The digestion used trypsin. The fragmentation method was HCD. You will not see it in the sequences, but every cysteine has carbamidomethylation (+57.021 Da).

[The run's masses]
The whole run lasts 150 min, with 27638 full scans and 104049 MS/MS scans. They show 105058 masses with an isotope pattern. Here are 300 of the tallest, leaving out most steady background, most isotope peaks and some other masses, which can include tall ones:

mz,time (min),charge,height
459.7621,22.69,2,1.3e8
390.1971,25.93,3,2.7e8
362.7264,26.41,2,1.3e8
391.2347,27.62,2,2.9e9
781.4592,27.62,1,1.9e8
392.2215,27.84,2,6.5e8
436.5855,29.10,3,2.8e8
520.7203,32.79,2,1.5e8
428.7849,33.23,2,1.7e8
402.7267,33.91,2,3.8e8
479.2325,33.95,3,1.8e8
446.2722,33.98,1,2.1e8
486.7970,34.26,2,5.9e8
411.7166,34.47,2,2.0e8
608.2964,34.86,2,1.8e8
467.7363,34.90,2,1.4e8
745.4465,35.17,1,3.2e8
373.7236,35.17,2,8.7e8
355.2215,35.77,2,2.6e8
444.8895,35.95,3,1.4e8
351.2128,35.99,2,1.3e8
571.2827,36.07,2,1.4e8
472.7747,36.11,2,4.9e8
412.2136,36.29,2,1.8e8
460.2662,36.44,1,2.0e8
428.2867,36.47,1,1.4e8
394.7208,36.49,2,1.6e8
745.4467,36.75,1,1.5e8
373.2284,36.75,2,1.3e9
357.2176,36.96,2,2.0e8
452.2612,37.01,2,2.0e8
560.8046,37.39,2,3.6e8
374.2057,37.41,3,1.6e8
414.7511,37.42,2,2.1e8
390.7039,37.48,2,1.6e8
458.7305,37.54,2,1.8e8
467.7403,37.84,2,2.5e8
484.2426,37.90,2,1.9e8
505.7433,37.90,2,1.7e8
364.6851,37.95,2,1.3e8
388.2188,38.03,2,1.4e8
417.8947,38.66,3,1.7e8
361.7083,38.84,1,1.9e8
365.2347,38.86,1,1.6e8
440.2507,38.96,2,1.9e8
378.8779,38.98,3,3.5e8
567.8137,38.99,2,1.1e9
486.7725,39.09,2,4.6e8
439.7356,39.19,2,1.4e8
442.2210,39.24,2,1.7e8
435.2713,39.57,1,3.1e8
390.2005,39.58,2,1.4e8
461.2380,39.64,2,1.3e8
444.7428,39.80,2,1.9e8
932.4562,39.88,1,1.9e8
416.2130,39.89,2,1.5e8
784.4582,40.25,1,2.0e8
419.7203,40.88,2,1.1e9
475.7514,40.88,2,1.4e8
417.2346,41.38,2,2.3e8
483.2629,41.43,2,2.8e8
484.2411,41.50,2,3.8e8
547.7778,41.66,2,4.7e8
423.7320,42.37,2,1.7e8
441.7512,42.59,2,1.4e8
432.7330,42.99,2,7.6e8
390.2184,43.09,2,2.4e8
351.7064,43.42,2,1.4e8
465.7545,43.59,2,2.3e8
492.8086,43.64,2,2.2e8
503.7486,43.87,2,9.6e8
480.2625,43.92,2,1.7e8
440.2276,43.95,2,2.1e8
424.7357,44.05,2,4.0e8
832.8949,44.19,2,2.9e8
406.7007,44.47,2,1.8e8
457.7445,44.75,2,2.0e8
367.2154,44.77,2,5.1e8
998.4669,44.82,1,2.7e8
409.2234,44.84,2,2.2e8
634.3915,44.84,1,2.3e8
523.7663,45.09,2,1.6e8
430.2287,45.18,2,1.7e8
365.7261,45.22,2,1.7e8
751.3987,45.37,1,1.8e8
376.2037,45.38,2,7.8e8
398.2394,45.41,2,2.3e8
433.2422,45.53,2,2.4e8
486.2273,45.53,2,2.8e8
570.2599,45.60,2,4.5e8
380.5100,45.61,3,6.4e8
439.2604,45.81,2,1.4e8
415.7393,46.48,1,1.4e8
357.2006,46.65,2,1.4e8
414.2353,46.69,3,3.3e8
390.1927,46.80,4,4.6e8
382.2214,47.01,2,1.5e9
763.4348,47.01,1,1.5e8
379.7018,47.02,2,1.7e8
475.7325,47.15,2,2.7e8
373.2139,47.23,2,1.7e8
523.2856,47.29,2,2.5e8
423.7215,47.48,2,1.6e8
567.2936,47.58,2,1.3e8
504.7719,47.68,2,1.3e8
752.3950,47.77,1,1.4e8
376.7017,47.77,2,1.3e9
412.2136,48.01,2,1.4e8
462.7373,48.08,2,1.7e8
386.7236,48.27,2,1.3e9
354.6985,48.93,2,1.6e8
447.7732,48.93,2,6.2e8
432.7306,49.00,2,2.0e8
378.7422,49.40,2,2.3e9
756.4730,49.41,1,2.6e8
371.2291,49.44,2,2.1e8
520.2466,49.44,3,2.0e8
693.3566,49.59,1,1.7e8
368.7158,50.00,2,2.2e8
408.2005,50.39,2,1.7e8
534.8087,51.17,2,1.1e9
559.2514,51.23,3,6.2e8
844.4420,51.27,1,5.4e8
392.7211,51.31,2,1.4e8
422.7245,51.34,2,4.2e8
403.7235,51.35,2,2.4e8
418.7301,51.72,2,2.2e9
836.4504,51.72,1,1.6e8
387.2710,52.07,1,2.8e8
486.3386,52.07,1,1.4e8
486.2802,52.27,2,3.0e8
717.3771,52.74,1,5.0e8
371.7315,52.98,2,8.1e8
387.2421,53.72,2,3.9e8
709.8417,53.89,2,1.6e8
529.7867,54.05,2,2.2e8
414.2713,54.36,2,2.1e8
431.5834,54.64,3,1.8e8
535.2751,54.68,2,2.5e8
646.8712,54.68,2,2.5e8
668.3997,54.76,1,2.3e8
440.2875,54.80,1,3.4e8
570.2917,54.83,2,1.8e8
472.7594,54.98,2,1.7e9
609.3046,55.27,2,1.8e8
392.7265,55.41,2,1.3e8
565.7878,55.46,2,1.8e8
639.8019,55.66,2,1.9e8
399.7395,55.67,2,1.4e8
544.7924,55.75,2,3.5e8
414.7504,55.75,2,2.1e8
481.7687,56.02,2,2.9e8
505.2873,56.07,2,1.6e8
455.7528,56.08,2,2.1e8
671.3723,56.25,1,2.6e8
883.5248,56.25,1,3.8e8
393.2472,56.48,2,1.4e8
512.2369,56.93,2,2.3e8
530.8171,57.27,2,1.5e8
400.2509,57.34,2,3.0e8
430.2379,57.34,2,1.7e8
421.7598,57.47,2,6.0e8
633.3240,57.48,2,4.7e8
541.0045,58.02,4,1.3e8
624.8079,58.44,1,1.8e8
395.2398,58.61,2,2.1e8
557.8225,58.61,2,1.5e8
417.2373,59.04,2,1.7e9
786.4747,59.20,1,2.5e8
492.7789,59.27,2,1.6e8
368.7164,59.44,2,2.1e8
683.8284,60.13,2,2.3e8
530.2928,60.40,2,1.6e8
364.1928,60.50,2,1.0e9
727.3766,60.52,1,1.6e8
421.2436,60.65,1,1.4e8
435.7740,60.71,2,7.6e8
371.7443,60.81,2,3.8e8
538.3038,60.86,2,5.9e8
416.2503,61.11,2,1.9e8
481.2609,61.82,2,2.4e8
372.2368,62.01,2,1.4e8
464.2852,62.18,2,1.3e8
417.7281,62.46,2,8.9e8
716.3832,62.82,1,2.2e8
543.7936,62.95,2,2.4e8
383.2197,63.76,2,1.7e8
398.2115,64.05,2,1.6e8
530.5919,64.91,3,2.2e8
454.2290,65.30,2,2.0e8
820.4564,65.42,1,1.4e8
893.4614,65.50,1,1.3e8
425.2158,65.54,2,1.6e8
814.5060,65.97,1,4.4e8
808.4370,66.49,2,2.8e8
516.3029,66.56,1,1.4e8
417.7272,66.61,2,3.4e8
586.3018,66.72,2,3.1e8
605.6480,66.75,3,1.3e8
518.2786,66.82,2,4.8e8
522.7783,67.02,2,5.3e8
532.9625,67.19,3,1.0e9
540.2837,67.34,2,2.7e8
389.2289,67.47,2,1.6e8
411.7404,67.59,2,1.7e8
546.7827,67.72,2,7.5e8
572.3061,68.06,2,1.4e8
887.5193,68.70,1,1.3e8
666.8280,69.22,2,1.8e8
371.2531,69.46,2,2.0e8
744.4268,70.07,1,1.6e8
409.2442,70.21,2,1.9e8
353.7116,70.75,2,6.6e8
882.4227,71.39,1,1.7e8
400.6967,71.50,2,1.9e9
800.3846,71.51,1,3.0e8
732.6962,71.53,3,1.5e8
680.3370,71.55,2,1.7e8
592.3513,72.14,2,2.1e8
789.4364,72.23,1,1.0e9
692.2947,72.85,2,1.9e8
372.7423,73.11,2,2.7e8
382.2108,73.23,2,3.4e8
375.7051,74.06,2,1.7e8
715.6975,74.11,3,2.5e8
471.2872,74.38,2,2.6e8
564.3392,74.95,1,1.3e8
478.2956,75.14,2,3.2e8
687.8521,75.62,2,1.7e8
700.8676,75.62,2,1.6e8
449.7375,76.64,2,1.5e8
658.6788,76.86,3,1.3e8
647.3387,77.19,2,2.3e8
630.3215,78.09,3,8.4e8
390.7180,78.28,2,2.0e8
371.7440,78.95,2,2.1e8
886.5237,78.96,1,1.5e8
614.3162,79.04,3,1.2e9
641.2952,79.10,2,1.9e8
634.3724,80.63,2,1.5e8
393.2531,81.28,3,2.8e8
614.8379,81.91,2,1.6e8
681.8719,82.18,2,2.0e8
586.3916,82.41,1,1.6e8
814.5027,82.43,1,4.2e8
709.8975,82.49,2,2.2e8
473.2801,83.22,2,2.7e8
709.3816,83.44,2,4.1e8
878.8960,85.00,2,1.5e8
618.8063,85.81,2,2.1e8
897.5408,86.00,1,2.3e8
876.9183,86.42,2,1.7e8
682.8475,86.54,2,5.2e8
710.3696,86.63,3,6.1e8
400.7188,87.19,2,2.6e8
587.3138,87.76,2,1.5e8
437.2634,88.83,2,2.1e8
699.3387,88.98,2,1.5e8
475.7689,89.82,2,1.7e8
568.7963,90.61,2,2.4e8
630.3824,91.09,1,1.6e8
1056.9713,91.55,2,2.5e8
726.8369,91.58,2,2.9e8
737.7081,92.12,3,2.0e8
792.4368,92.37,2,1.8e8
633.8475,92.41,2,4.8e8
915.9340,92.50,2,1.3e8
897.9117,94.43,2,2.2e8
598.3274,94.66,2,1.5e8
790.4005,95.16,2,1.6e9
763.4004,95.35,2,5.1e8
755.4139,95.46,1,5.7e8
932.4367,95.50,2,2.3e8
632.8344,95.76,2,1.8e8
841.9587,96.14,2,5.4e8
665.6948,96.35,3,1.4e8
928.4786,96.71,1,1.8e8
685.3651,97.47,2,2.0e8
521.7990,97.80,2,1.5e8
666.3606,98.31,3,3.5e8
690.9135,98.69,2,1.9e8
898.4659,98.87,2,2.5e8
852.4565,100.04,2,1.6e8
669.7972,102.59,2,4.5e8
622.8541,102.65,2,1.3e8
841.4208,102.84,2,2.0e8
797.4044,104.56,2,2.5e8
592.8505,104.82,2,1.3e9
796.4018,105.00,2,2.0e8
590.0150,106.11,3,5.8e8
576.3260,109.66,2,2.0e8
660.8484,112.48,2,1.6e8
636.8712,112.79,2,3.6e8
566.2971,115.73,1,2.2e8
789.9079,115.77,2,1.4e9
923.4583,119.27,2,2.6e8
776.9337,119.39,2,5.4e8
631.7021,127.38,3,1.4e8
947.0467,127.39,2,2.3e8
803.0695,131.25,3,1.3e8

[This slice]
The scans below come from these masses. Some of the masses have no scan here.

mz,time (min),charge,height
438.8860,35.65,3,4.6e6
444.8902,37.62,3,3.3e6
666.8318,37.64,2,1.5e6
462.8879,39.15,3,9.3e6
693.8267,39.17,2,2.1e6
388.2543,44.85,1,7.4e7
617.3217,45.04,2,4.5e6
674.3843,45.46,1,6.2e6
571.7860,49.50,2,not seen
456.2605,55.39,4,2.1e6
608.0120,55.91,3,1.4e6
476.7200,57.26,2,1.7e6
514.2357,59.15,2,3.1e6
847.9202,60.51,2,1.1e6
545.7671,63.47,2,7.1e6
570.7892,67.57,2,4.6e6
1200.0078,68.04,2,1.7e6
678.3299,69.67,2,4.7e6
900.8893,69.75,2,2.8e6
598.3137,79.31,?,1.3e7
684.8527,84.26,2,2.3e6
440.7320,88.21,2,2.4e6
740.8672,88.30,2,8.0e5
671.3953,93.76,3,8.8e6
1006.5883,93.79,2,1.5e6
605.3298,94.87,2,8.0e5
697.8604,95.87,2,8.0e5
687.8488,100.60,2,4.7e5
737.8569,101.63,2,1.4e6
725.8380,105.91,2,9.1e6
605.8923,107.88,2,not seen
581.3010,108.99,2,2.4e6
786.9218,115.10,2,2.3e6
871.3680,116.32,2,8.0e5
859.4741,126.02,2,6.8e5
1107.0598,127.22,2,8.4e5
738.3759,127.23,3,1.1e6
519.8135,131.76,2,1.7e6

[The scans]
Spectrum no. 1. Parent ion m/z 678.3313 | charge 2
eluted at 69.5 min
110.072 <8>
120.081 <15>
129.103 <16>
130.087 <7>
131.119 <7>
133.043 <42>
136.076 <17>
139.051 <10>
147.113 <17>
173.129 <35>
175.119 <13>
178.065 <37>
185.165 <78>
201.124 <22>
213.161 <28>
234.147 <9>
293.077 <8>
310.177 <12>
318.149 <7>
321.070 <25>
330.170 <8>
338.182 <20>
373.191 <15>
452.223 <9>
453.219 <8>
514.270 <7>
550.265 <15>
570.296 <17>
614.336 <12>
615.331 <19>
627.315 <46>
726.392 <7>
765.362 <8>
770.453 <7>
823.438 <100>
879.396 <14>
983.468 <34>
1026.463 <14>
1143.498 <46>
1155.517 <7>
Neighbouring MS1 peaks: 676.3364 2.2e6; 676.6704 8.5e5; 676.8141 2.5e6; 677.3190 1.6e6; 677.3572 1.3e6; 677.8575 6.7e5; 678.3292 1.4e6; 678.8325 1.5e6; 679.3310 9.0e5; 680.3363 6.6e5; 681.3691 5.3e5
Annotation: 147.113 [y1]; 310.177 [y2]; 570.296 [y4]; 627.315 [y5]; 823.438 [y7]; 983.468 [y8]; 1143.498 [y9]; 213.161 [b2]; 373.191 [b3]; 129.103 [y1-H2O]; 130.087 [y1-NH3]; 185.165 [a2]; 293.077 [CC-CO internal]; 318.149 [GPY internal]; 321.070 [CC internal]; 514.270 [PVGPY internal]; 133.043 [C(cam) immonium]; 136.076 [Y immonium]
Assignment: VICCPVGPYYK
Reliability: 99%
Other contenders: none

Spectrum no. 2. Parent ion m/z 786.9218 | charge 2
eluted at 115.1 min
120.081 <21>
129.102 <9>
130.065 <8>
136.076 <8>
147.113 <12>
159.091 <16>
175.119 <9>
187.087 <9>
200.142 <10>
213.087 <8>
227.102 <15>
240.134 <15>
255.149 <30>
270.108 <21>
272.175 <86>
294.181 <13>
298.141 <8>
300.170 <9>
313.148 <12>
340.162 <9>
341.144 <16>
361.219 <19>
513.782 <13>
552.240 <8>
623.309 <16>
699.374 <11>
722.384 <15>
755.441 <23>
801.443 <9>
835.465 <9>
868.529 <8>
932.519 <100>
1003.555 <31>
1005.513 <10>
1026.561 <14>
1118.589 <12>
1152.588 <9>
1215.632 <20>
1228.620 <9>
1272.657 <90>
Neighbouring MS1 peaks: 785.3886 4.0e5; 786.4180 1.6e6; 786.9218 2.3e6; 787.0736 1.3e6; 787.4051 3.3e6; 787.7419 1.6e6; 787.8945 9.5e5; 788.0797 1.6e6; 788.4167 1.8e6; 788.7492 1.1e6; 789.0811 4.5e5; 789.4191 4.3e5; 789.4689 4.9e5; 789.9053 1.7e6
Annotation: 175.119 [y1]; 755.441 [y6]; 868.529 [y7]; 120.081 [F immonium]
Assignment: SQDFNLLPIEQLR
Reliability: 80%
Other contenders: none

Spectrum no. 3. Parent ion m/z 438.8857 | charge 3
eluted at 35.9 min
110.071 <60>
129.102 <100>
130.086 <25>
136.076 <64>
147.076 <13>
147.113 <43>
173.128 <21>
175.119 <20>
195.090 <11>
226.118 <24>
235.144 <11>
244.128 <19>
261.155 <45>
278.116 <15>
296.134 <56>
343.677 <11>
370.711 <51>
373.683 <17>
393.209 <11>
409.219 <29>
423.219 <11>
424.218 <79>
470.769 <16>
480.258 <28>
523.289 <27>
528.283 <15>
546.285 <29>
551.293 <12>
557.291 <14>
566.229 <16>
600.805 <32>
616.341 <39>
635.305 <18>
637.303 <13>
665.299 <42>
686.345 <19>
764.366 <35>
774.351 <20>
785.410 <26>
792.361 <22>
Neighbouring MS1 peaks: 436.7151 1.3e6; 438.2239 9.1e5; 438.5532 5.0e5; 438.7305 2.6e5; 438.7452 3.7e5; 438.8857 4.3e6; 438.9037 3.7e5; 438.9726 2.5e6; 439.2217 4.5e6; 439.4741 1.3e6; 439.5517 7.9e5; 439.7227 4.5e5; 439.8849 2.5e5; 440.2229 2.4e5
Annotation: 147.113 [y1]; 261.155 [y2]; 424.218 [y3]; 523.289 [y4]; 296.134 [b3]; 409.219 [b4]; 480.258 [b5]; 551.293 [b6]; 792.361 [b9]; 129.102 [y1-H2O]; 130.086 [y1-NH3]; 244.128 [y2-NH3]; 774.351 [b9-H2O]; 764.366 [a9]; 110.071 [H immonium]; 136.076 [Y immonium]
Assignment: TGHIAAD(-h2o)GSVYNK
Reliability: 55%
Other contenders: TGHIAADGS(-h2o)VYNK (35%)
The fragments leave the site open.

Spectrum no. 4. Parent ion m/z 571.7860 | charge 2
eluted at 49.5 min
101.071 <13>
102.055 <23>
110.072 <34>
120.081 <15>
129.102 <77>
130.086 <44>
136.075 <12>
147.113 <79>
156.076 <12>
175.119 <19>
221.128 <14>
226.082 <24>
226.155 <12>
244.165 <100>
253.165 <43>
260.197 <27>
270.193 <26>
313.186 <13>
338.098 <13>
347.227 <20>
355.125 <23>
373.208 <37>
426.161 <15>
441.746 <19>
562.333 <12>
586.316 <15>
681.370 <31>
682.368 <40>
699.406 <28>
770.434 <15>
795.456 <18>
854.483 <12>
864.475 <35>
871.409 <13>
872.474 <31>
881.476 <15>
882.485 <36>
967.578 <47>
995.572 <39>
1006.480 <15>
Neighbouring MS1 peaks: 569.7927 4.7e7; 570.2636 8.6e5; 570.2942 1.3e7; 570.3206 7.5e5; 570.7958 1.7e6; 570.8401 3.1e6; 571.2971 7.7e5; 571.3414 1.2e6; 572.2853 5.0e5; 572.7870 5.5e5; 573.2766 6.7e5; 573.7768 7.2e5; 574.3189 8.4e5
Annotation: 147.113 [y1]; 244.165 [y2]; 586.316 [y5]; 699.406 [y6]; 770.434 [y7]; 129.102 [y1-H2O]; 130.086 [y1-NH3]; 226.155 [y2-H2O]; 682.368 [y6-NH3]; 881.476 [y8-H2O]; 226.082 [b2-H2O]; 355.125 [b3-H2O]; 426.161 [b4-H2O]; 102.055 [a1]; 313.186 [ALQ internal]; 101.071 [Q immonium]
Assignment: ENEALQVDPK
Reliability: 99%
Other contenders: none

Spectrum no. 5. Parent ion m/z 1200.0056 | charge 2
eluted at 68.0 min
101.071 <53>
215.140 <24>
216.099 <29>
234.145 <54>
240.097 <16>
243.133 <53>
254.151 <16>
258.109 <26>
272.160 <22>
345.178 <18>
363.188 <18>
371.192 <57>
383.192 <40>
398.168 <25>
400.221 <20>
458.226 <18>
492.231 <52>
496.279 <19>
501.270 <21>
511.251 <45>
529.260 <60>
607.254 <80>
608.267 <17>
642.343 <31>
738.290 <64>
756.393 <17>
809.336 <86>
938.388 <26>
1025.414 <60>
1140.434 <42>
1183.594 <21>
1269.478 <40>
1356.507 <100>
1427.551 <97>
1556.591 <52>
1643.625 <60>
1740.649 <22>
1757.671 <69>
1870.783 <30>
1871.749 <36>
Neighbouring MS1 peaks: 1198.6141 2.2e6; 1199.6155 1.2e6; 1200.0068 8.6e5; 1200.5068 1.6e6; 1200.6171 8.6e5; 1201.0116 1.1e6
Annotation: 234.145 [y2]; 363.188 [y3]; 492.231 [y4]; 607.254 [y5]; 738.290 [y6]; 809.336 [y7]; 938.388 [y8]; 1025.414 [y9]; 1140.434 [y10]; 1269.478 [y11]; 1356.507 [y12]; 1427.551 [y13]; 1556.591 [y14]; 1643.625 [y15]; 1757.671 [y16]; 1870.783 [y17]; 243.133 [b2]; 371.192 [b3]; 458.226 [b4]; 529.260 [b5]; 642.343 [b6]; 756.393 [b7]; 345.178 [y3-H2O]; 1740.649 [y16-NH3]; 511.251 [b5-H2O]; 215.140 [a2]; 501.270 [a5]; 216.099 [QS internal]; 240.097 [EQ-H2O internal]; 254.151 [SAL-H2O internal]; 258.109 [EQ internal]; 272.160 [SAL internal]; 400.221 [QSAL internal]; 101.071 [Q immonium]
Assignment: LEQSALNSEASEDSEAMDEESK
Reliability: 99%
Other contenders: none

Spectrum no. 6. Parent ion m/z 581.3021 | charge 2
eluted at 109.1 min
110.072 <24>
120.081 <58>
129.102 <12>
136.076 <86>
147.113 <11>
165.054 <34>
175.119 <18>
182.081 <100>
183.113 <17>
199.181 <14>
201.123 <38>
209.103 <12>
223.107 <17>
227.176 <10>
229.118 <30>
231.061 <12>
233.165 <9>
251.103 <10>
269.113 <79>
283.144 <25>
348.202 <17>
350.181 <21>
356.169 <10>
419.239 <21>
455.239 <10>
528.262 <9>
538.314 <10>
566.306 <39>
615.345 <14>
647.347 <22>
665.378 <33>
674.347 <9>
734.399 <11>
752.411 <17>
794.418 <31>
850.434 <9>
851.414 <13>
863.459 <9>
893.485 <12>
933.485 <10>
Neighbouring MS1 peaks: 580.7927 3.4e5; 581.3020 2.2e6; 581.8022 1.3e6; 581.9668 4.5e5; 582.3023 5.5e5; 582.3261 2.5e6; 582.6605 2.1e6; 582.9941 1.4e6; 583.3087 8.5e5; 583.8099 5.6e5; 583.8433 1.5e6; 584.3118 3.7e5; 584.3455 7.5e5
Annotation: 182.081 [y1]; 269.113 [y2]; 933.485 [y8]; 229.118 [b2]; 647.347 [b6]; 794.418 [b7]; 893.485 [b8]; 251.103 [y2-H2O]; 201.123 [a2]; 209.103 [HA internal]; 348.202 [PIH internal]; 356.169 [HAF internal]; 419.239 [PIHA internal]; 455.239 [HAFV internal]; 566.306 [PIHAF internal]; 665.378 [PIHAFV internal]; 110.072 [H immonium]; 120.081 [F immonium]; 136.076 [Y immonium]
Assignment: LDPIHAFVSY
Reliability: 99%
Other contenders: none

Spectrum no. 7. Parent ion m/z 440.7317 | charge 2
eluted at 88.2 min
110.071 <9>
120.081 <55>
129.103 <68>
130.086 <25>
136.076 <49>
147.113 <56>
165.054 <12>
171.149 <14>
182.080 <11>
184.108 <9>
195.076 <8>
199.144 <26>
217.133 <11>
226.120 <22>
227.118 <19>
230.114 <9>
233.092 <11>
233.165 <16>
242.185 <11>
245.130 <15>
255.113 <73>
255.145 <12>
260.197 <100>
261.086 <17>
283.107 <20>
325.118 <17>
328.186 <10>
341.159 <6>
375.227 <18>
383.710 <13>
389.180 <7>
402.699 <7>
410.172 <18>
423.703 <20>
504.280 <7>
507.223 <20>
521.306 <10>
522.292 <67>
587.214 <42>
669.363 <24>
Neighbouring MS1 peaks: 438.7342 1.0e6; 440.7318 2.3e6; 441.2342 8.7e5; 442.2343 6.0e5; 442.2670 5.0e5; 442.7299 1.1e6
Annotation: 147.113 [y1]; 260.197 [y2]; 375.227 [y3]; 522.292 [y4]; 669.363 [y5]; 383.710 [y6++]; 129.103 [y1-H2O]; 130.086 [y1-NH3]; 242.185 [y2-H2O]; 504.280 [y4-H2O]; 195.076 [b2-NH3]; 341.159 [b3-H2O]; 184.108 [a2]; 217.133 [PF-CO internal]; 245.130 [PF internal]; 410.172 [FFD internal]; 507.223 [PFFD internal]; 120.081 [F immonium]
Assignment: NPFFDLK
Reliability: 99%
Other contenders: none

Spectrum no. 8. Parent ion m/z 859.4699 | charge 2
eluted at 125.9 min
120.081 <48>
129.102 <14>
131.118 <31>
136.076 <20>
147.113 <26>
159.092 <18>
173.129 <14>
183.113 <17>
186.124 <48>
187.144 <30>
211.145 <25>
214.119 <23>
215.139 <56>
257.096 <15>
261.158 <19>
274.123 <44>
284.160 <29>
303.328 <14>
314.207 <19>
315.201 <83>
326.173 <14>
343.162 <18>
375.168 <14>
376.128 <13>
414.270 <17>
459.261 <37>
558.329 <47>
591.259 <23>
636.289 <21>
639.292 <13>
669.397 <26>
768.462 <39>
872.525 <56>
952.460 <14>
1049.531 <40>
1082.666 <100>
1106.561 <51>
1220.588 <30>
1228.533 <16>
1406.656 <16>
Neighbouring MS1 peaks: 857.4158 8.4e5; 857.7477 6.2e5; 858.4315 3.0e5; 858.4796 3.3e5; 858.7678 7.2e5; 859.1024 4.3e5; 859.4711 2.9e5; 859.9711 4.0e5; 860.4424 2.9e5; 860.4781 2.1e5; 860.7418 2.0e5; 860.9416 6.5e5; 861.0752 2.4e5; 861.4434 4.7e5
Annotation: 147.113 [y1]; 315.201 [y3]; 414.270 [y4]; 872.525 [y8]; 1082.666 [y10]; 274.123 [b2]; 375.168 [b3]; 636.289 [b5]; 129.102 [y1-H2O]; 376.128 [CTN internal]; 459.261 [IPTF internal]; 558.329 [PTFIV internal]; 669.397 [PIPTFI internal]; 120.081 [F immonium]
Assignment: LCTNFPIPTFIVPAK
Reliability: 99%
Other contenders: none

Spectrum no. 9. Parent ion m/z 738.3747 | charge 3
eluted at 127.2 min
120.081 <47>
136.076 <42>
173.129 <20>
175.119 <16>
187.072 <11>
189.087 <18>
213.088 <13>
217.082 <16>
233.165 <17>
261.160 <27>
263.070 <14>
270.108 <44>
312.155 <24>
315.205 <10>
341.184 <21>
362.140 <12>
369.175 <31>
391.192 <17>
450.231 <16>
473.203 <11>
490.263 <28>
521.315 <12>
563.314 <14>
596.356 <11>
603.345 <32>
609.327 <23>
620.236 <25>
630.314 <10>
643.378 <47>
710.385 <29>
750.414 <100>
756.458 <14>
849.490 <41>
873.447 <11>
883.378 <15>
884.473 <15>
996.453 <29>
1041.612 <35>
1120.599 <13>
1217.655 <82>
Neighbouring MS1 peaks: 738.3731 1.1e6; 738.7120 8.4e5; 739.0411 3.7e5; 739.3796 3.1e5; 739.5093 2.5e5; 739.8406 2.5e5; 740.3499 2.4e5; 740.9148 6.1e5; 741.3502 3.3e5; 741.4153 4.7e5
Annotation: 175.119 [y1]; 391.192 [y3]; 490.263 [y4]; 603.345 [y5]; 750.414 [y6]; 849.490 [y7]; 1120.599 [y10]; 1217.655 [y11]; 609.327 [y11++]; 187.072 [b2]; 883.378 [b9]; 996.453 [b10]; 189.087 [SE-CO internal]; 213.088 [PD internal]; 217.082 [SE internal]; 233.165 [FI-CO internal]; 261.160 [FI internal]; 270.108 [PGD internal]; 312.155 [PDV internal]; 369.175 [PGDV internal]; 120.081 [F immonium]
Assignment: GEADQAPDVIPGDVVFIVSER
Reliability: 99%
Other contenders: none

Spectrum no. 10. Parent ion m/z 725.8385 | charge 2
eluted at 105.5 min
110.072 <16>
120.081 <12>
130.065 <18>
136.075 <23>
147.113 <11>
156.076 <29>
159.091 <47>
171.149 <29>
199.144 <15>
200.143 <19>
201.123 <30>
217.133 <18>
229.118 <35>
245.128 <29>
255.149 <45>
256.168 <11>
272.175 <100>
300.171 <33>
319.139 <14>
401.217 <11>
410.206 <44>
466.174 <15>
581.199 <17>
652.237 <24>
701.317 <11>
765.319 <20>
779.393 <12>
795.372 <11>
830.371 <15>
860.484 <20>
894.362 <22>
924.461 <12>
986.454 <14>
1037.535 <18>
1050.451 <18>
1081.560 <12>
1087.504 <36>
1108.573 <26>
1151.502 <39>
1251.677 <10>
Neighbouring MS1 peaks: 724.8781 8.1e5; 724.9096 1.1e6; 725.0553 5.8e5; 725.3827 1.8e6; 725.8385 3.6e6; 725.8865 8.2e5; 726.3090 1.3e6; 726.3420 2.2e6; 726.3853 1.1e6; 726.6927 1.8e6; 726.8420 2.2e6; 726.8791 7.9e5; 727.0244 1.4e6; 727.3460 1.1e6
Annotation: none made
Assignment: unknown

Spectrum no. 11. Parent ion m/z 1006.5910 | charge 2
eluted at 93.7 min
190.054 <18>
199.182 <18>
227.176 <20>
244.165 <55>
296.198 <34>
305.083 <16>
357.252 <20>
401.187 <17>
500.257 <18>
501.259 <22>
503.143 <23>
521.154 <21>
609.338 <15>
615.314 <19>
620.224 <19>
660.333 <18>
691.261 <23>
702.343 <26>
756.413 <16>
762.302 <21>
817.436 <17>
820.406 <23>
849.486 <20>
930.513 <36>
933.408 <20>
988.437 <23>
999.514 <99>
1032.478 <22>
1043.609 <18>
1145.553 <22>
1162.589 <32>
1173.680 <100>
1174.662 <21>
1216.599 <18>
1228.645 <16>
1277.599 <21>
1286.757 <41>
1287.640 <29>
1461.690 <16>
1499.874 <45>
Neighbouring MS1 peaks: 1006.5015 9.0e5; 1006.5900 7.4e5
Annotation: 244.165 [y2]; 357.252 [y3]; 849.486 [y7]; 1173.680 [y10]; 1286.757 [y11]; 1499.874 [y14]; 296.198 [b3-H2O]; 609.338 [b7-H2O]
Assignment: VTIAQGGVLPNIHQNLLPK
Reliability: 90%
Other contenders: none

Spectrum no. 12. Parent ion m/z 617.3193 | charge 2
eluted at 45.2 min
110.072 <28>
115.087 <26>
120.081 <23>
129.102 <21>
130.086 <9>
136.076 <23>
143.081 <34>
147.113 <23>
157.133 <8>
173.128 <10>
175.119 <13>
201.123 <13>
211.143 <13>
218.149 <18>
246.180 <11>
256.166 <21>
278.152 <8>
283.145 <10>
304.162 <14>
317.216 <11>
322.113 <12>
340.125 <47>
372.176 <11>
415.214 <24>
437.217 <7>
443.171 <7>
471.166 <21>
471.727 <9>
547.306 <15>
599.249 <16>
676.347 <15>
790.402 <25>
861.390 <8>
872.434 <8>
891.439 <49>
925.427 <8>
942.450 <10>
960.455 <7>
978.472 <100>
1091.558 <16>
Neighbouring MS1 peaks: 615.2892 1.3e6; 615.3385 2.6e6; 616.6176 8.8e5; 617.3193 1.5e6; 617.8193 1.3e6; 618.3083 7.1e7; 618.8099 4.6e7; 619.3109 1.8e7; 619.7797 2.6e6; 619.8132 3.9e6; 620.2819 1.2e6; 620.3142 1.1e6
Annotation: 147.113 [y1]; 218.149 [y2]; 317.216 [y3]; 547.306 [y5]; 676.347 [y6]; 790.402 [y7]; 891.439 [y8]; 978.472 [y9]; 1091.558 [y10]; 143.081 [b2]; 256.166 [b3]; 129.102 [y1-H2O]; 130.086 [y1-NH3]; 201.123 [y2-NH3]; 437.217 [y8-H2O++]; 960.455 [y9-H2O]; 115.087 [a2]
Assignment: AALSTNETEVAK
Reliability: 99%
Other contenders: none

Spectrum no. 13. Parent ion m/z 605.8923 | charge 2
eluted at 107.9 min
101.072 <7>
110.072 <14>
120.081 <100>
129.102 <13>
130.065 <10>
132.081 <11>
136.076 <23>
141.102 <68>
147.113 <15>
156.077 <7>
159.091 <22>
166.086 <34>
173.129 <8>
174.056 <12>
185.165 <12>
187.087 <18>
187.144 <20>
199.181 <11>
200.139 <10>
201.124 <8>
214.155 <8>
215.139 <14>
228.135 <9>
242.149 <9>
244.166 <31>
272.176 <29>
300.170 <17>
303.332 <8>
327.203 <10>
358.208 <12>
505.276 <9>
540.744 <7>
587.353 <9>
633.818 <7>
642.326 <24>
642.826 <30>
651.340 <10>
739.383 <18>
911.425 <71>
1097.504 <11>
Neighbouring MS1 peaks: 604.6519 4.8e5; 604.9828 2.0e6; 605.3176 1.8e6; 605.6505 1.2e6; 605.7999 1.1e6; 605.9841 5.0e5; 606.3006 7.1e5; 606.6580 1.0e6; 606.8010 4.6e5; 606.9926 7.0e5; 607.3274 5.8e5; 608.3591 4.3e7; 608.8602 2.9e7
Annotation: 147.113 [y1]; 244.166 [y2]; 215.139 [b2]; 129.102 [y1-H2O]; 187.144 [a2]; 101.072 [Q immonium]
Assignment: TLLITQIIAPK
Reliability: 45%
Other contenders: none

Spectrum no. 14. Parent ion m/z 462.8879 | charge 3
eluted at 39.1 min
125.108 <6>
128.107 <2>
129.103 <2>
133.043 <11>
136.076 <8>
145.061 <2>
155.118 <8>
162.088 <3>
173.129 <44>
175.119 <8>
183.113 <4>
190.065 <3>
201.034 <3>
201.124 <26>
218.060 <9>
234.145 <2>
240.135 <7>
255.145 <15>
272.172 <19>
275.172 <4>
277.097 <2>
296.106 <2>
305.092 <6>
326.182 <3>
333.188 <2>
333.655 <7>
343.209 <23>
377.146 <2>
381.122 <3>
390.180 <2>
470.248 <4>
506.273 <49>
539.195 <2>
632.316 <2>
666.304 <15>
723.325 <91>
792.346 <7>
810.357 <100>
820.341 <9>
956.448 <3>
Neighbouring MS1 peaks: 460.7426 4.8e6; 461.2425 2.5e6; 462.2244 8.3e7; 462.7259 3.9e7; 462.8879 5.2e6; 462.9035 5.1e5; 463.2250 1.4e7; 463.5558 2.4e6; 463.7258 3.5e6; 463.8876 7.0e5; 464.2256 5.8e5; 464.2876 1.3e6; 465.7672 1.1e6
Annotation: 175.119 [y1]; 333.188 [y3]; 470.248 [y4]; 956.448 [y8]; 201.124 [b2]; 183.113 [b2-H2O]; 173.129 [a2]
Assignment: LSTEDEEIHSAR
Reliability: 90%
Other contenders: none

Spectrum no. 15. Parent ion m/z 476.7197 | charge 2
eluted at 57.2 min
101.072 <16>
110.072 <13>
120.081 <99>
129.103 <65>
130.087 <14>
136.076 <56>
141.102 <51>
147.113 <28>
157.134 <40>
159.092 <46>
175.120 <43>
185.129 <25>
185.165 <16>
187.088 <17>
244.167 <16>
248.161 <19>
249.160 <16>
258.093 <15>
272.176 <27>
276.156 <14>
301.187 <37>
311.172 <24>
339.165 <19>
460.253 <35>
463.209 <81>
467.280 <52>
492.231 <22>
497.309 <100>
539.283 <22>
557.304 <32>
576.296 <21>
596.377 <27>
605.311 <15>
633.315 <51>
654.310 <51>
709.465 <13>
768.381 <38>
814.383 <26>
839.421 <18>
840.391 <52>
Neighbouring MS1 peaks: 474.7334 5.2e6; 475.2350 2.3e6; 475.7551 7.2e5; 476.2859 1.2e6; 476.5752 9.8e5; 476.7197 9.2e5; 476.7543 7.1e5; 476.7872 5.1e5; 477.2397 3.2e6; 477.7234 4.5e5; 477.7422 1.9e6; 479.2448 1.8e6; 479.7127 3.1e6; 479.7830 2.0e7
Annotation: 175.120 [y1]; 463.209 [y4]; 576.296 [y5]; 633.315 [y6]; 120.081 [F immonium]
Assignment: GDFGIGACR
Reliability: 99%
Other contenders: none
Likely co-fragmented peptide: QNIVPVGPK (2+, m/z 476.29): 147.113 [y1]; 244.167 [y2]; 301.187 [y3]; 497.309 [y5]; 596.377 [y6]; 709.465 [y7]

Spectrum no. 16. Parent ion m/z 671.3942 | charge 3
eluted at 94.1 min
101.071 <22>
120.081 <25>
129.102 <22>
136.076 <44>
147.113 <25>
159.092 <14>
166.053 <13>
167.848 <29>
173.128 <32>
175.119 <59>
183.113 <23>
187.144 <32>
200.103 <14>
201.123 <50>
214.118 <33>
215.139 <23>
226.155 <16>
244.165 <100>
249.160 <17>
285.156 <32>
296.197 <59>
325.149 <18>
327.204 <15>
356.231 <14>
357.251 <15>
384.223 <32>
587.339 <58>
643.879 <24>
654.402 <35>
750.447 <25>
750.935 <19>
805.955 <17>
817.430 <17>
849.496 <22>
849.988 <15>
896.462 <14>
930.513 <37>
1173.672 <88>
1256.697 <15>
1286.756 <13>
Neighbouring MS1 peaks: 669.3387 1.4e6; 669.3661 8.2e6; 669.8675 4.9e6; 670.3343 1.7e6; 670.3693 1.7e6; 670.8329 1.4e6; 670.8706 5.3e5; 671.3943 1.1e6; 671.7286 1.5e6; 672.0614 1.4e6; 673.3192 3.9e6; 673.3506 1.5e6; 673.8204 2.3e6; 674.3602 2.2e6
The same neutral mass as scan 11, at another charge and at about the same time. The peaks in common include that scan's y2, y3, y7, y10 and y11.
Annotation: 147.113 [y1]; 244.165 [y2]; 357.251 [y3]; 849.496 [y7]; 1173.672 [y10]; 587.339 [y10++]; 1286.756 [y11]; 643.879 [y11++]; 750.447 [y14++]; 849.988 [y16++]; 201.123 [b2]; 129.102 [y1-H2O]; 226.155 [y2-H2O]; 805.955 [y15-NH3++]; 183.113 [b2-H2O]; 296.197 [b3-H2O]; 173.128 [a2]; 187.144 [TI-CO internal]; 200.103 [AQ internal]; 214.118 [GGV internal]; 215.139 [TI internal]; 327.204 [GGVL internal]; 101.071 [Q immonium]
Assignment: VTIAQGGVLPNIHQNLLPK
Reliability: 99%
Other contenders: none

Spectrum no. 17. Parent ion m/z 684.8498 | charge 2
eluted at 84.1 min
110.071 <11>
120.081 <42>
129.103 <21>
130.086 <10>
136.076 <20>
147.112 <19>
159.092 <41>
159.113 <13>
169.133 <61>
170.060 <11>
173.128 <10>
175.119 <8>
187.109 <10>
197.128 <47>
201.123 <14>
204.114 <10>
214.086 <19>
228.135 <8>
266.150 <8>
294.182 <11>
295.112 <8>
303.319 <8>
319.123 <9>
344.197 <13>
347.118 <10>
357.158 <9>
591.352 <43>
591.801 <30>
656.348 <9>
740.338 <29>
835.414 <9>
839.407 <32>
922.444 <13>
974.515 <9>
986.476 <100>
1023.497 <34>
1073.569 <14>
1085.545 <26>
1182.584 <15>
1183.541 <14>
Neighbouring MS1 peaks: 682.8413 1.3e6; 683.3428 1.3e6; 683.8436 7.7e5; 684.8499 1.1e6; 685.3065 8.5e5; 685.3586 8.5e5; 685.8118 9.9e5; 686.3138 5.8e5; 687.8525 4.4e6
Annotation: 147.112 [y1]; 740.338 [y6]; 839.407 [y7]; 986.476 [y8]; 1085.545 [y9]; 591.801 [y10++]; 187.109 [b2]; 129.103 [y1-H2O]; 130.086 [y1-NH3]; 201.123 [y2-NH3]; 266.150 [b3-H2O]; 159.113 [a2]; 169.133 [PV-CO internal]; 197.128 [PV internal]; 344.197 [PVF internal]; 120.081 [F immonium]
Assignment: VSPVFVCQSFAK
Reliability: 99%
Other contenders: none

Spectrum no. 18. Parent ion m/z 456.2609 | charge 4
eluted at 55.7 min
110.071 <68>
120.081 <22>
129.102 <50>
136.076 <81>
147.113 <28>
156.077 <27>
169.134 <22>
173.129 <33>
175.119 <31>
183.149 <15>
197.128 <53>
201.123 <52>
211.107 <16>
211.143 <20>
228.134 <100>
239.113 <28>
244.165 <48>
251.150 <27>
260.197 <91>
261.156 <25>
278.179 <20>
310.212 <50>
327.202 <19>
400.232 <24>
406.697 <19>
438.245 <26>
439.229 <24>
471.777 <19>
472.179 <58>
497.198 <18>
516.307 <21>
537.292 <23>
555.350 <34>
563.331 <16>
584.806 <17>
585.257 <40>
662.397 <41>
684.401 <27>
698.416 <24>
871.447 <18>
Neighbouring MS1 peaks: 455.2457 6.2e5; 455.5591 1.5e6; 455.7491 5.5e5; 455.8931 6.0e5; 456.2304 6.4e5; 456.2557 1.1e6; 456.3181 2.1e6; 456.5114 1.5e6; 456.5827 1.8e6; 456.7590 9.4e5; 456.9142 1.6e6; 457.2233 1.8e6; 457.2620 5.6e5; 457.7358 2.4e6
Annotation: 147.113 [y1]; 244.165 [y2]; 555.350 [y5]; 278.179 [y5++]; 239.113 [b2]; 497.198 [b4]; 584.806 [b10++]; 129.102 [y1-H2O]; 327.202 [y3-H2O]; 310.212 [PLV internal]; 110.071 [H immonium]
Assignment: THEEPKPLVHVPLTPK
Reliability: 90%
Other contenders: none

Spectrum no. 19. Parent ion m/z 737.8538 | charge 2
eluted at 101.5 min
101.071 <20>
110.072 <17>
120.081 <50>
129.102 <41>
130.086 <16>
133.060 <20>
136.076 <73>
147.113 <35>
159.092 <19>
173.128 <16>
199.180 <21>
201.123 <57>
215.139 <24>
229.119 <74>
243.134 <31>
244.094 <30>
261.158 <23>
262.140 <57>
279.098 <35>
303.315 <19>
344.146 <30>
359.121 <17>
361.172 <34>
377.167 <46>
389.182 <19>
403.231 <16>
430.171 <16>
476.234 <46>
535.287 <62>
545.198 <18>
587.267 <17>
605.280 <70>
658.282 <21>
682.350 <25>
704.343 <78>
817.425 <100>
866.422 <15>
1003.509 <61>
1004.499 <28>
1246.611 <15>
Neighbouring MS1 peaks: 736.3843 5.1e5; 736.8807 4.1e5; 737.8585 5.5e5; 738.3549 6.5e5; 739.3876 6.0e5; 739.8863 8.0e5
Annotation: 147.113 [y1]; 262.140 [y2]; 377.167 [y3]; 476.234 [y4]; 605.280 [y5]; 704.343 [y6]; 817.425 [y7]; 1003.509 [y8]; 229.119 [b2]; 344.146 [b3]; 658.282 [b5]; 129.102 [y1-H2O]; 130.086 [y1-NH3]; 587.267 [y5-H2O]; 201.123 [a2]; 244.094 [DQ internal]; 359.121 [DDQ internal]; 430.171 [DQW internal]; 545.198 [DDQW internal]; 101.071 [Q immonium]; 159.092 [W immonium]
Assignment: LDDQWLVEVDDK
Reliability: 50%
Other contenders: IDDQWLVEVDDK (50%)
These differ only by I and L, which have the same mass.

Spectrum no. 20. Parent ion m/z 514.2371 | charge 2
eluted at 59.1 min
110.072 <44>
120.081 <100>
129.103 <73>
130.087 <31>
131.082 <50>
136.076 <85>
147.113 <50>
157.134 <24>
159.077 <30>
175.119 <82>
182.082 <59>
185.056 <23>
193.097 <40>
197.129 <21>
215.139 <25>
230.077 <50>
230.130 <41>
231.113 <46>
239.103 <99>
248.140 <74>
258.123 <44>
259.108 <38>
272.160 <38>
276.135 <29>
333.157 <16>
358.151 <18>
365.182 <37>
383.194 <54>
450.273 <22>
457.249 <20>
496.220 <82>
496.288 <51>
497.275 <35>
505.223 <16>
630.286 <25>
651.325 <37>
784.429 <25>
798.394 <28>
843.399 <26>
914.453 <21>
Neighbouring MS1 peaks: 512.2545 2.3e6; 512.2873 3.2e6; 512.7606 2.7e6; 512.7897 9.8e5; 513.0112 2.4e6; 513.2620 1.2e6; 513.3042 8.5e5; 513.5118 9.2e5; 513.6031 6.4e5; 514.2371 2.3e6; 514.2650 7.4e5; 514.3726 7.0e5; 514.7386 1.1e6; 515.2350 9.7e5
Annotation: 147.113 [y1]; 457.249 [y3]; 651.325 [y5]; 798.394 [y6]; 230.077 [b2]; 129.103 [y1-H2O]; 130.087 [y1-NH3]; 358.151 [GHY internal]; 505.223 [FGHY internal]; 110.072 [H immonium]; 120.081 [F immonium]; 136.076 [Y immonium]
Assignment: DNFGHYFK
Reliability: 99%
Other contenders: none

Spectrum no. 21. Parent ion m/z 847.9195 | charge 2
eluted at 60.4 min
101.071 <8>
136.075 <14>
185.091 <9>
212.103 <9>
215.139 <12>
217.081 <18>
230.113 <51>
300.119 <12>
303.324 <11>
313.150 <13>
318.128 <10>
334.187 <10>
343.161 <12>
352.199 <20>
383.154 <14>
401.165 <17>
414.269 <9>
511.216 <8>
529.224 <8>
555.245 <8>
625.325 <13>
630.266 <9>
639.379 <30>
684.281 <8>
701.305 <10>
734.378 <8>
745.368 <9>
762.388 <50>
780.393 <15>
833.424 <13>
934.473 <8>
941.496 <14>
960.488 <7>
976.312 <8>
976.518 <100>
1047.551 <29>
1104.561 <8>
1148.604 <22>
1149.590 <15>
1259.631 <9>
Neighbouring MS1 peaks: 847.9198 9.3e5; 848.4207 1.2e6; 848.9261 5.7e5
Annotation: 215.139 [y2]; 352.199 [y3]; 780.393 [y7]; 976.518 [y9]; 1047.551 [y10]; 1148.604 [y11]; 217.081 [b2]; 318.128 [b3]; 334.187 [y3-H2O]; 762.388 [y7-H2O]; 1259.631 [y12-NH3]; 300.119 [b3-H2O]; 401.165 [b4-H2O]; 529.224 [b5-H2O]; 630.266 [b6-H2O]; 701.305 [b7-H2O]; 212.103 [TQ-H2O internal]; 230.113 [TQ internal]; 625.325 [PVTNNV internal]; 101.071 [Q immonium]
Assignment: TDTTQTAPVTNNVHPV
Reliability: 99%
Other contenders: none

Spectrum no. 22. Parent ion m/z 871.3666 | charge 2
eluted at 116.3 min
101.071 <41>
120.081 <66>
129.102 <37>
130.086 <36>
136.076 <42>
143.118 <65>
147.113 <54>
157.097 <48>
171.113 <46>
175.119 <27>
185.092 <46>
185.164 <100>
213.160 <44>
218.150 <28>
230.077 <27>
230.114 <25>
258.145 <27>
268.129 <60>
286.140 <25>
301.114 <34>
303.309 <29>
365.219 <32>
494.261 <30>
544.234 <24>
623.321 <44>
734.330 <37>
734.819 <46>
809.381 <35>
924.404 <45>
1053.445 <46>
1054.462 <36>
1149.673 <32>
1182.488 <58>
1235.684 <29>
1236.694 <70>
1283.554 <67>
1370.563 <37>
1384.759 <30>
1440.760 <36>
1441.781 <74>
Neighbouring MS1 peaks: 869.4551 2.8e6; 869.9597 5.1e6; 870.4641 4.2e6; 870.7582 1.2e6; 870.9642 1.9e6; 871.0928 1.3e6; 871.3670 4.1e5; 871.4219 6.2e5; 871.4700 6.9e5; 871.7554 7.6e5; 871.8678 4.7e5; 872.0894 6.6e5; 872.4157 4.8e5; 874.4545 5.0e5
Annotation: 147.113 [y1]; 218.150 [y2]; 365.219 [y3]; 494.261 [y4]; 809.381 [y6]; 924.404 [y7]; 1053.445 [y8]; 1182.488 [y9]; 1283.554 [y10]; 1370.563 [y11]; 734.330 [y12++]; 129.102 [y1-H2O]; 130.086 [y1-NH3]; 268.129 [PST-H2O internal]; 286.140 [PST internal]; 101.071 [Q immonium]; 120.081 [F immonium]; 136.076 [Y immonium]
Assignment: (pyro)-QYPSTEEDWEEFAK
Reliability: 99%
Other contenders: none

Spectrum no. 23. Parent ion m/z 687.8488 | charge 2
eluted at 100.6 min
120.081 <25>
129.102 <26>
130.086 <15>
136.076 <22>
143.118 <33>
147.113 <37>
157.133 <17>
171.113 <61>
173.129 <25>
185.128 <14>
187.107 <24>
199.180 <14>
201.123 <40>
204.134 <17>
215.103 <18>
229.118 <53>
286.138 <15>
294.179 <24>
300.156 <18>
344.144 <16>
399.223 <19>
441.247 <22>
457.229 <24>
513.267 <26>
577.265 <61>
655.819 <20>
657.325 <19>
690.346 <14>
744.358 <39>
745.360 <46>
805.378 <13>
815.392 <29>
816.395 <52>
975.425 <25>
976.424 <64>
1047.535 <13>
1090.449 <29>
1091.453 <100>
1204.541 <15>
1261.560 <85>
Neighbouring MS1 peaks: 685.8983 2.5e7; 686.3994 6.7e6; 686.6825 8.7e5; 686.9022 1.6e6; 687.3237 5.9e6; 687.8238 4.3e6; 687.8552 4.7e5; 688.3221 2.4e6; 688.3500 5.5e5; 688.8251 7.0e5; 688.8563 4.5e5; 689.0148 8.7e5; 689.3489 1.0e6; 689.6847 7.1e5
Annotation: 147.113 [y1]; 204.134 [y2]; 577.265 [y5]; 690.346 [y6]; 805.378 [y7]; 229.118 [b2]; 457.229 [b4]; 129.102 [y1-H2O]; 130.086 [y1-NH3]; 187.107 [y2-NH3]; 513.267 [y5-CH4SO]; 201.123 [a2]; 344.144 [DLD internal]
Assignment: LDLDLDIPEM(ox)GK
Reliability: 98%
Other contenders: none

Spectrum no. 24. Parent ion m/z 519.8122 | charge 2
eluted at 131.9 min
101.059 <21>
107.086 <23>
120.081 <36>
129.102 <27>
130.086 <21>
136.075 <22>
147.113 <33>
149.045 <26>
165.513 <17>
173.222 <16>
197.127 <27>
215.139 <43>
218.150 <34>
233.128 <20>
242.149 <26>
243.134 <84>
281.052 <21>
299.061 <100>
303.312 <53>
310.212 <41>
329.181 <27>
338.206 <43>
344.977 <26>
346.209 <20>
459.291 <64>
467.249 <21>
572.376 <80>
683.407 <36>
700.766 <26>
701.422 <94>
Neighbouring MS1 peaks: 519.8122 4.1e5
Annotation: 147.113 [y1]; 218.150 [y2]; 346.209 [y3]; 459.291 [y4]; 572.376 [y5]; 701.422 [y6]; 338.206 [b3]; 467.249 [b4]; 129.102 [y1-H2O]; 130.086 [y1-NH3]; 329.181 [y3-NH3]; 683.407 [y6-H2O]; 197.127 [a2]; 310.212 [a3]; 215.139 [IE-CO internal]; 242.149 [LQ internal]; 243.134 [IE internal]
Assignment: (pyro)-QLIELLQAK
Reliability: 99%
Other contenders: none

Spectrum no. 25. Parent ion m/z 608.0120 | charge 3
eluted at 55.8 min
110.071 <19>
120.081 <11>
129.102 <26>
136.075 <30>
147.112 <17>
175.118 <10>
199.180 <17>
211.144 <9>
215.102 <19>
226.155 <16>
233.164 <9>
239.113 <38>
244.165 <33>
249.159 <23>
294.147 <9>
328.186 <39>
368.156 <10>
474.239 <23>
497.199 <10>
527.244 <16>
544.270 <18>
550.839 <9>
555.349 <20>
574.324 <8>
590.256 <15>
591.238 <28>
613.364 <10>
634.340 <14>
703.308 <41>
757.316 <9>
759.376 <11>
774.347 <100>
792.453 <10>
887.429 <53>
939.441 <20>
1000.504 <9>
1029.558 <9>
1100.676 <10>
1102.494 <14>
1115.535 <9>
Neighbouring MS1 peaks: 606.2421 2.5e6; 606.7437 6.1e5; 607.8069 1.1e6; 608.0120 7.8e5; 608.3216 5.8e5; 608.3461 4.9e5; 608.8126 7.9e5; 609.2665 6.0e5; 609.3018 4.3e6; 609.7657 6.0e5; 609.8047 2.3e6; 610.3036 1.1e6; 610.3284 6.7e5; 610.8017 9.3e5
The same neutral mass as scan 18, in a different charge state and at about the same time. Shared peaks include that scan's b2, b4, y1, y2 and y5.
Annotation: 147.112 [y1]; 244.165 [y2]; 555.349 [y5]; 1100.676 [y10]; 550.839 [y10++]; 792.453 [y14++]; 574.324 [y15+++]; 239.113 [b2]; 368.156 [b3]; 497.199 [b4]; 634.340 [b11++]; 129.102 [y1-H2O]; 226.155 [y2-H2O]; 328.186 [y3-NH3]; 110.071 [H immonium]
Assignment: THEEPKPLVHVPLTPK
Reliability: 90%
Other contenders: none

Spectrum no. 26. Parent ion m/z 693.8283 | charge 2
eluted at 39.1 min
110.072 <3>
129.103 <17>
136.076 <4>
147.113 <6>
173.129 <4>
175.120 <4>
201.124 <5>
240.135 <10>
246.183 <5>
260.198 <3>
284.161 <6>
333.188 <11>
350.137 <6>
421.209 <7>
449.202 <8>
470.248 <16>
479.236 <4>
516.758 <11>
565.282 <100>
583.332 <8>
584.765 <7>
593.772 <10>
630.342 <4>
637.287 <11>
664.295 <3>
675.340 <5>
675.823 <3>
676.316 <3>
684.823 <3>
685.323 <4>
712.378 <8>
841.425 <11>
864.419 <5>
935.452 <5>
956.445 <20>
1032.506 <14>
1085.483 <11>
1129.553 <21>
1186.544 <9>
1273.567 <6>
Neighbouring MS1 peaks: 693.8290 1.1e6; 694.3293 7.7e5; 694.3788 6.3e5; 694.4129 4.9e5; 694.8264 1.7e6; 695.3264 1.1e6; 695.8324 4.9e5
The same neutral mass as scan 14, in a different charge state and at about the same time. Recurring here: scan 14's b2, y1, y3, y4 and y8.
Annotation: 175.120 [y1]; 333.188 [y3]; 470.248 [y4]; 583.332 [y5]; 712.378 [y6]; 841.425 [y7]; 421.209 [y7++]; 956.445 [y8]; 1085.483 [y9]; 1186.544 [y10]; 593.772 [y10++]; 1273.567 [y11]; 637.287 [y11++]; 201.124 [b2]; 584.765 [y10-H2O++]; 284.161 [b3-H2O]; 173.129 [a2]; 684.823 [parent-H2O++]; 685.323 [parent-NH3++]; 110.072 [H immonium]
Assignment: LSTEDEEIHSAR
Reliability: 99%
Other contenders: none
Likely co-fragmented peptide: KEPPATVEECVK (2+, m/z 693.85): 147.113 [y1]; 246.183 [y2]; 664.295 [y5]; 864.419 [y7]; 935.452 [y8]; 1032.506 [y9]; 1129.553 [y10]

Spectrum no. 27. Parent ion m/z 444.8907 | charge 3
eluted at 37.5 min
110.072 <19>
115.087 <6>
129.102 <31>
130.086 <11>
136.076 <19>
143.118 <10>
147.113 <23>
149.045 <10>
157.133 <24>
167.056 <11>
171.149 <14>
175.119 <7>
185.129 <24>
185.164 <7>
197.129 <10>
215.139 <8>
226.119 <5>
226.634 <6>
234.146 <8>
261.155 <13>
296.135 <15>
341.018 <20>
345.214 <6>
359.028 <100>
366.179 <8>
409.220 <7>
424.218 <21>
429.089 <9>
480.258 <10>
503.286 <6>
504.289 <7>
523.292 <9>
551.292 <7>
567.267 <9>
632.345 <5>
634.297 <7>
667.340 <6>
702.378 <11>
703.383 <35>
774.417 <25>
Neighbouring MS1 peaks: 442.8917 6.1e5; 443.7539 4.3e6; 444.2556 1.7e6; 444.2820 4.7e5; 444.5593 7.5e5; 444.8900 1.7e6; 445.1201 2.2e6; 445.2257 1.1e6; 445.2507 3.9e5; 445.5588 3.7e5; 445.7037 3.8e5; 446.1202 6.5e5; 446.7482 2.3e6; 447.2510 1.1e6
Annotation: 147.113 [y1]; 261.155 [y2]; 424.218 [y3]; 523.292 [y4]; 667.340 [y6]; 296.135 [b3]; 409.220 [b4]; 480.258 [b5]; 551.292 [b6]; 129.102 [y1-H2O]; 130.086 [y1-NH3]; 110.072 [H immonium]; 136.076 [Y immonium]
Assignment: TGHIAADGSVYNK
Reliability: 99%
Other contenders: none

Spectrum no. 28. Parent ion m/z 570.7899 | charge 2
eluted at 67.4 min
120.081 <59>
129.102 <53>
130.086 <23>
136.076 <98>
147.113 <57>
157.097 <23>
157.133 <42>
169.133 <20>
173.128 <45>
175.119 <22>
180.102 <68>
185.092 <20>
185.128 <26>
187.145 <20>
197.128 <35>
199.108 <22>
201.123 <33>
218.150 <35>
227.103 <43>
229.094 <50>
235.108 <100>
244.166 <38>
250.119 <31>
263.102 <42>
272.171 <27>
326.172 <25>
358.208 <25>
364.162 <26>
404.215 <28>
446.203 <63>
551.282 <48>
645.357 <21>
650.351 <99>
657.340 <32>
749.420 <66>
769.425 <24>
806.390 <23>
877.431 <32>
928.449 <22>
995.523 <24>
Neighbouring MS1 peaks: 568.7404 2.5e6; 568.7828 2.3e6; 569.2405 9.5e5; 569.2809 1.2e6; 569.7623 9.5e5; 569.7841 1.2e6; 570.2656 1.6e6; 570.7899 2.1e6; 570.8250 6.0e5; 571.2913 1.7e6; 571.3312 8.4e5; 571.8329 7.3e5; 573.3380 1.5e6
Annotation: 147.113 [y1]; 218.150 [y2]; 404.215 [y4]; 551.282 [y5]; 650.351 [y6]; 749.420 [y7]; 229.094 [b3]; 129.102 [y1-H2O]; 130.086 [y1-NH3]; 201.123 [y2-NH3]; 120.081 [F immonium]; 136.076 [Y immonium]
Assignment: GGNYVVFGEAK
Reliability: 99%
Other contenders: none

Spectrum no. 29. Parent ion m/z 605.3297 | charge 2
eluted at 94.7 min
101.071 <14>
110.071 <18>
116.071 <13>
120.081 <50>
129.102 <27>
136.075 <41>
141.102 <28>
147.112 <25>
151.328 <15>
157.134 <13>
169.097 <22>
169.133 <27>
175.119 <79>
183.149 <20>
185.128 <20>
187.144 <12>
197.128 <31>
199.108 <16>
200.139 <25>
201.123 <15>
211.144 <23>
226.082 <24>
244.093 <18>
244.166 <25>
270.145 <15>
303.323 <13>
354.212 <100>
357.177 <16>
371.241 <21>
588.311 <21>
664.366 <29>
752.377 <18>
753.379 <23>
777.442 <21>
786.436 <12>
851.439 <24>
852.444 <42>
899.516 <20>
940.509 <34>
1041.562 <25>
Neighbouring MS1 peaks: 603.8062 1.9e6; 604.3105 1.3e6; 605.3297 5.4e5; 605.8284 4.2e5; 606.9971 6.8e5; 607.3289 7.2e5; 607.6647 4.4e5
Annotation: 147.112 [y1]; 664.366 [y6]; 777.442 [y7]; 940.509 [y8]; 1041.562 [y9]; 169.097 [b2]; 270.145 [b3]; 129.102 [y1-H2O]; 141.102 [a2]; 120.081 [F immonium]; 136.075 [Y immonium]
Assignment: APTYLGEFALK
Reliability: 99%
Other contenders: none

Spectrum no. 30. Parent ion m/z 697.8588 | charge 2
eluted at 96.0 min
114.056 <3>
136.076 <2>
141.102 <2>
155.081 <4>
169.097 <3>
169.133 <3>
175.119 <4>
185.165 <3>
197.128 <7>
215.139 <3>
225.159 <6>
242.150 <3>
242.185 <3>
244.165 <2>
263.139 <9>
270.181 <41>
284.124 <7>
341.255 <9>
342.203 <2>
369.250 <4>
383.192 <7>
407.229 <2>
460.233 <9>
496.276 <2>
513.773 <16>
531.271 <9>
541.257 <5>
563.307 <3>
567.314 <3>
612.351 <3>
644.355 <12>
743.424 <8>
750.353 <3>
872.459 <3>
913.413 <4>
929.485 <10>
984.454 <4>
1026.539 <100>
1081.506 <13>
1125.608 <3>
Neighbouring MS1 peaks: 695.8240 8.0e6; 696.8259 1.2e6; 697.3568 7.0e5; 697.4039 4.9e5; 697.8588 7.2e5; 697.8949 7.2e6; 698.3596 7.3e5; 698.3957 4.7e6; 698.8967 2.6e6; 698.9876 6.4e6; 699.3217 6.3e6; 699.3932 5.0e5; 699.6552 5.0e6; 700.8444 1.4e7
Annotation: none made
Assignment: not identified

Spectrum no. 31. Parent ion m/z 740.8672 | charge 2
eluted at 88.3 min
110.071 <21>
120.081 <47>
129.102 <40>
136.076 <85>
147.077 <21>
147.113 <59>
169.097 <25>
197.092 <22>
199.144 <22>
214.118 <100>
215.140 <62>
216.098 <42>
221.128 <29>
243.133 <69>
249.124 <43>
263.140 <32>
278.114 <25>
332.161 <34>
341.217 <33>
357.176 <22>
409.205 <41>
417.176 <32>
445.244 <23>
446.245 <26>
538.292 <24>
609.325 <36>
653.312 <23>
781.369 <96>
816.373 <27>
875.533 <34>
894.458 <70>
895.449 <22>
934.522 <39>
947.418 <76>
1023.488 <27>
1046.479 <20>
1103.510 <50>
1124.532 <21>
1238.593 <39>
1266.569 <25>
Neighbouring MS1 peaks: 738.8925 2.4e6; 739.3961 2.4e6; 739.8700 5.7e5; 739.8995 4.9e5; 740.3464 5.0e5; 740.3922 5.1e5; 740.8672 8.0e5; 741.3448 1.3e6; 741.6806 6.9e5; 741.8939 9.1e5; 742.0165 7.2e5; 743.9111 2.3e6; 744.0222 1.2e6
Annotation: 147.113 [y1]; 409.205 [y3]; 609.325 [y5]; 781.369 [y7]; 894.458 [y8]; 1023.488 [y9]; 1124.532 [y10]; 1238.593 [y11]; 243.133 [b2]; 357.176 [b3]; 129.102 [y1-H2O]; 215.140 [a2]; 120.081 [F immonium]
Assignment: LENTEIGDSIFDK
Reliability: 99%
Other contenders: none

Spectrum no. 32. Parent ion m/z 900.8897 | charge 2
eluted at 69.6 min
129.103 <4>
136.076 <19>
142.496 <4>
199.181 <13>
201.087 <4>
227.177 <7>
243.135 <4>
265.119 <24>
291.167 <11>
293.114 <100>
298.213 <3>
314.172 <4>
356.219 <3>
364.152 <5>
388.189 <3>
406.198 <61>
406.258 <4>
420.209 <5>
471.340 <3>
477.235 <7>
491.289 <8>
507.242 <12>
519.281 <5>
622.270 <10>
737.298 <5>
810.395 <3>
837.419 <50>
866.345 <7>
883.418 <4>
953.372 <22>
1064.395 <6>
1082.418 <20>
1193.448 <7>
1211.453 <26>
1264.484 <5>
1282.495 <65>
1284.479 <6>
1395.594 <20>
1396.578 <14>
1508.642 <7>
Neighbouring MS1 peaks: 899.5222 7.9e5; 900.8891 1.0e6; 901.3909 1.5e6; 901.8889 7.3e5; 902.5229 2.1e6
Annotation: 291.167 [y3]; 420.209 [y4]; 507.242 [y5]; 622.270 [y6]; 737.298 [y7]; 866.345 [y8]; 953.372 [y9]; 1082.418 [y10]; 1211.453 [y11]; 1282.495 [y12]; 1395.594 [y13]; 293.114 [b2]; 406.198 [b3]; 519.281 [b4]; 129.103 [y1-H2O]; 1064.395 [y10-H2O]; 1193.448 [y11-H2O]; 1264.484 [y12-H2O]; 388.189 [b3-H2O]; 265.119 [a2]; 491.289 [a4]; 199.181 [LI-CO internal]; 201.087 [AE internal]; 227.177 [LI internal]; 243.135 [EL internal]; 298.213 [LIA internal]; 314.172 [IAE internal]; 356.219 [ELI internal]; 136.076 [Y immonium]
Assignment: YELIAEESEDDSESGK
Reliability: 99%
Other contenders: none

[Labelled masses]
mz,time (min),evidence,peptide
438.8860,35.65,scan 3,TGHIAAD(-h2o)GSVYNK (site uncertain)
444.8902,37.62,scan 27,TGHIAADGSVYNK
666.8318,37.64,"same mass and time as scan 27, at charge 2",TGHIAADGSVYNK
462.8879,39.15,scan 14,LSTEDEEIHSAR
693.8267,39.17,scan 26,LSTEDEEIHSAR
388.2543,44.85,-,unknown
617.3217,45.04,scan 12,AALSTNETEVAK
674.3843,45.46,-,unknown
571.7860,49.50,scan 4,ENEALQVDPK
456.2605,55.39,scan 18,THEEPKPLVHVPLTPK
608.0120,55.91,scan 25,THEEPKPLVHVPLTPK
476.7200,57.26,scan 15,GDFGIGACR
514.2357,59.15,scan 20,DNFGHYFK
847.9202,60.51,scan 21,TDTTQTAPVTNNVHPV
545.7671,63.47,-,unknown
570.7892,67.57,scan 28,GGNYVVFGEAK
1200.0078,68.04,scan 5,LEQSALNSEASEDSEAMDEESK
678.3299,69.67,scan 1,VICCPVGPYYK
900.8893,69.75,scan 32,YELIAEESEDDSESGK
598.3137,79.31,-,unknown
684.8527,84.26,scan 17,VSPVFVCQSFAK
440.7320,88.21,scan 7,NPFFDLK
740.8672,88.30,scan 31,LENTEIGDSIFDK
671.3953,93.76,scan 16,VTIAQGGVLPNIHQNLLPK
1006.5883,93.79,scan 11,VTIAQGGVLPNIHQNLLPK
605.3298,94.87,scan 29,APTYLGEFALK
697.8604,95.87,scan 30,unknown
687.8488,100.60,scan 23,LDLDLDIPEM(ox)GK
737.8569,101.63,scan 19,LDDQWLVEVDDK (I or L uncertain)
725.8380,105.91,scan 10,unknown
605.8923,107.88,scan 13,TLLITQIIAPK (only a guess)
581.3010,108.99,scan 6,LDPIHAFVSY
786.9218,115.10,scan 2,SQDFNLLPIEQLR (uncertain)
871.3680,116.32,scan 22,(pyro)-QYPSTEEDWEEFAK
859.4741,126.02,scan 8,LCTNFPIPTFIVPAK
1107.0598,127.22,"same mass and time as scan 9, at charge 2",GEADQAPDVIPGDVVFIVSER
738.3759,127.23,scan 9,GEADQAPDVIPGDVVFIVSER
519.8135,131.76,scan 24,(pyro)-QLIELLQAK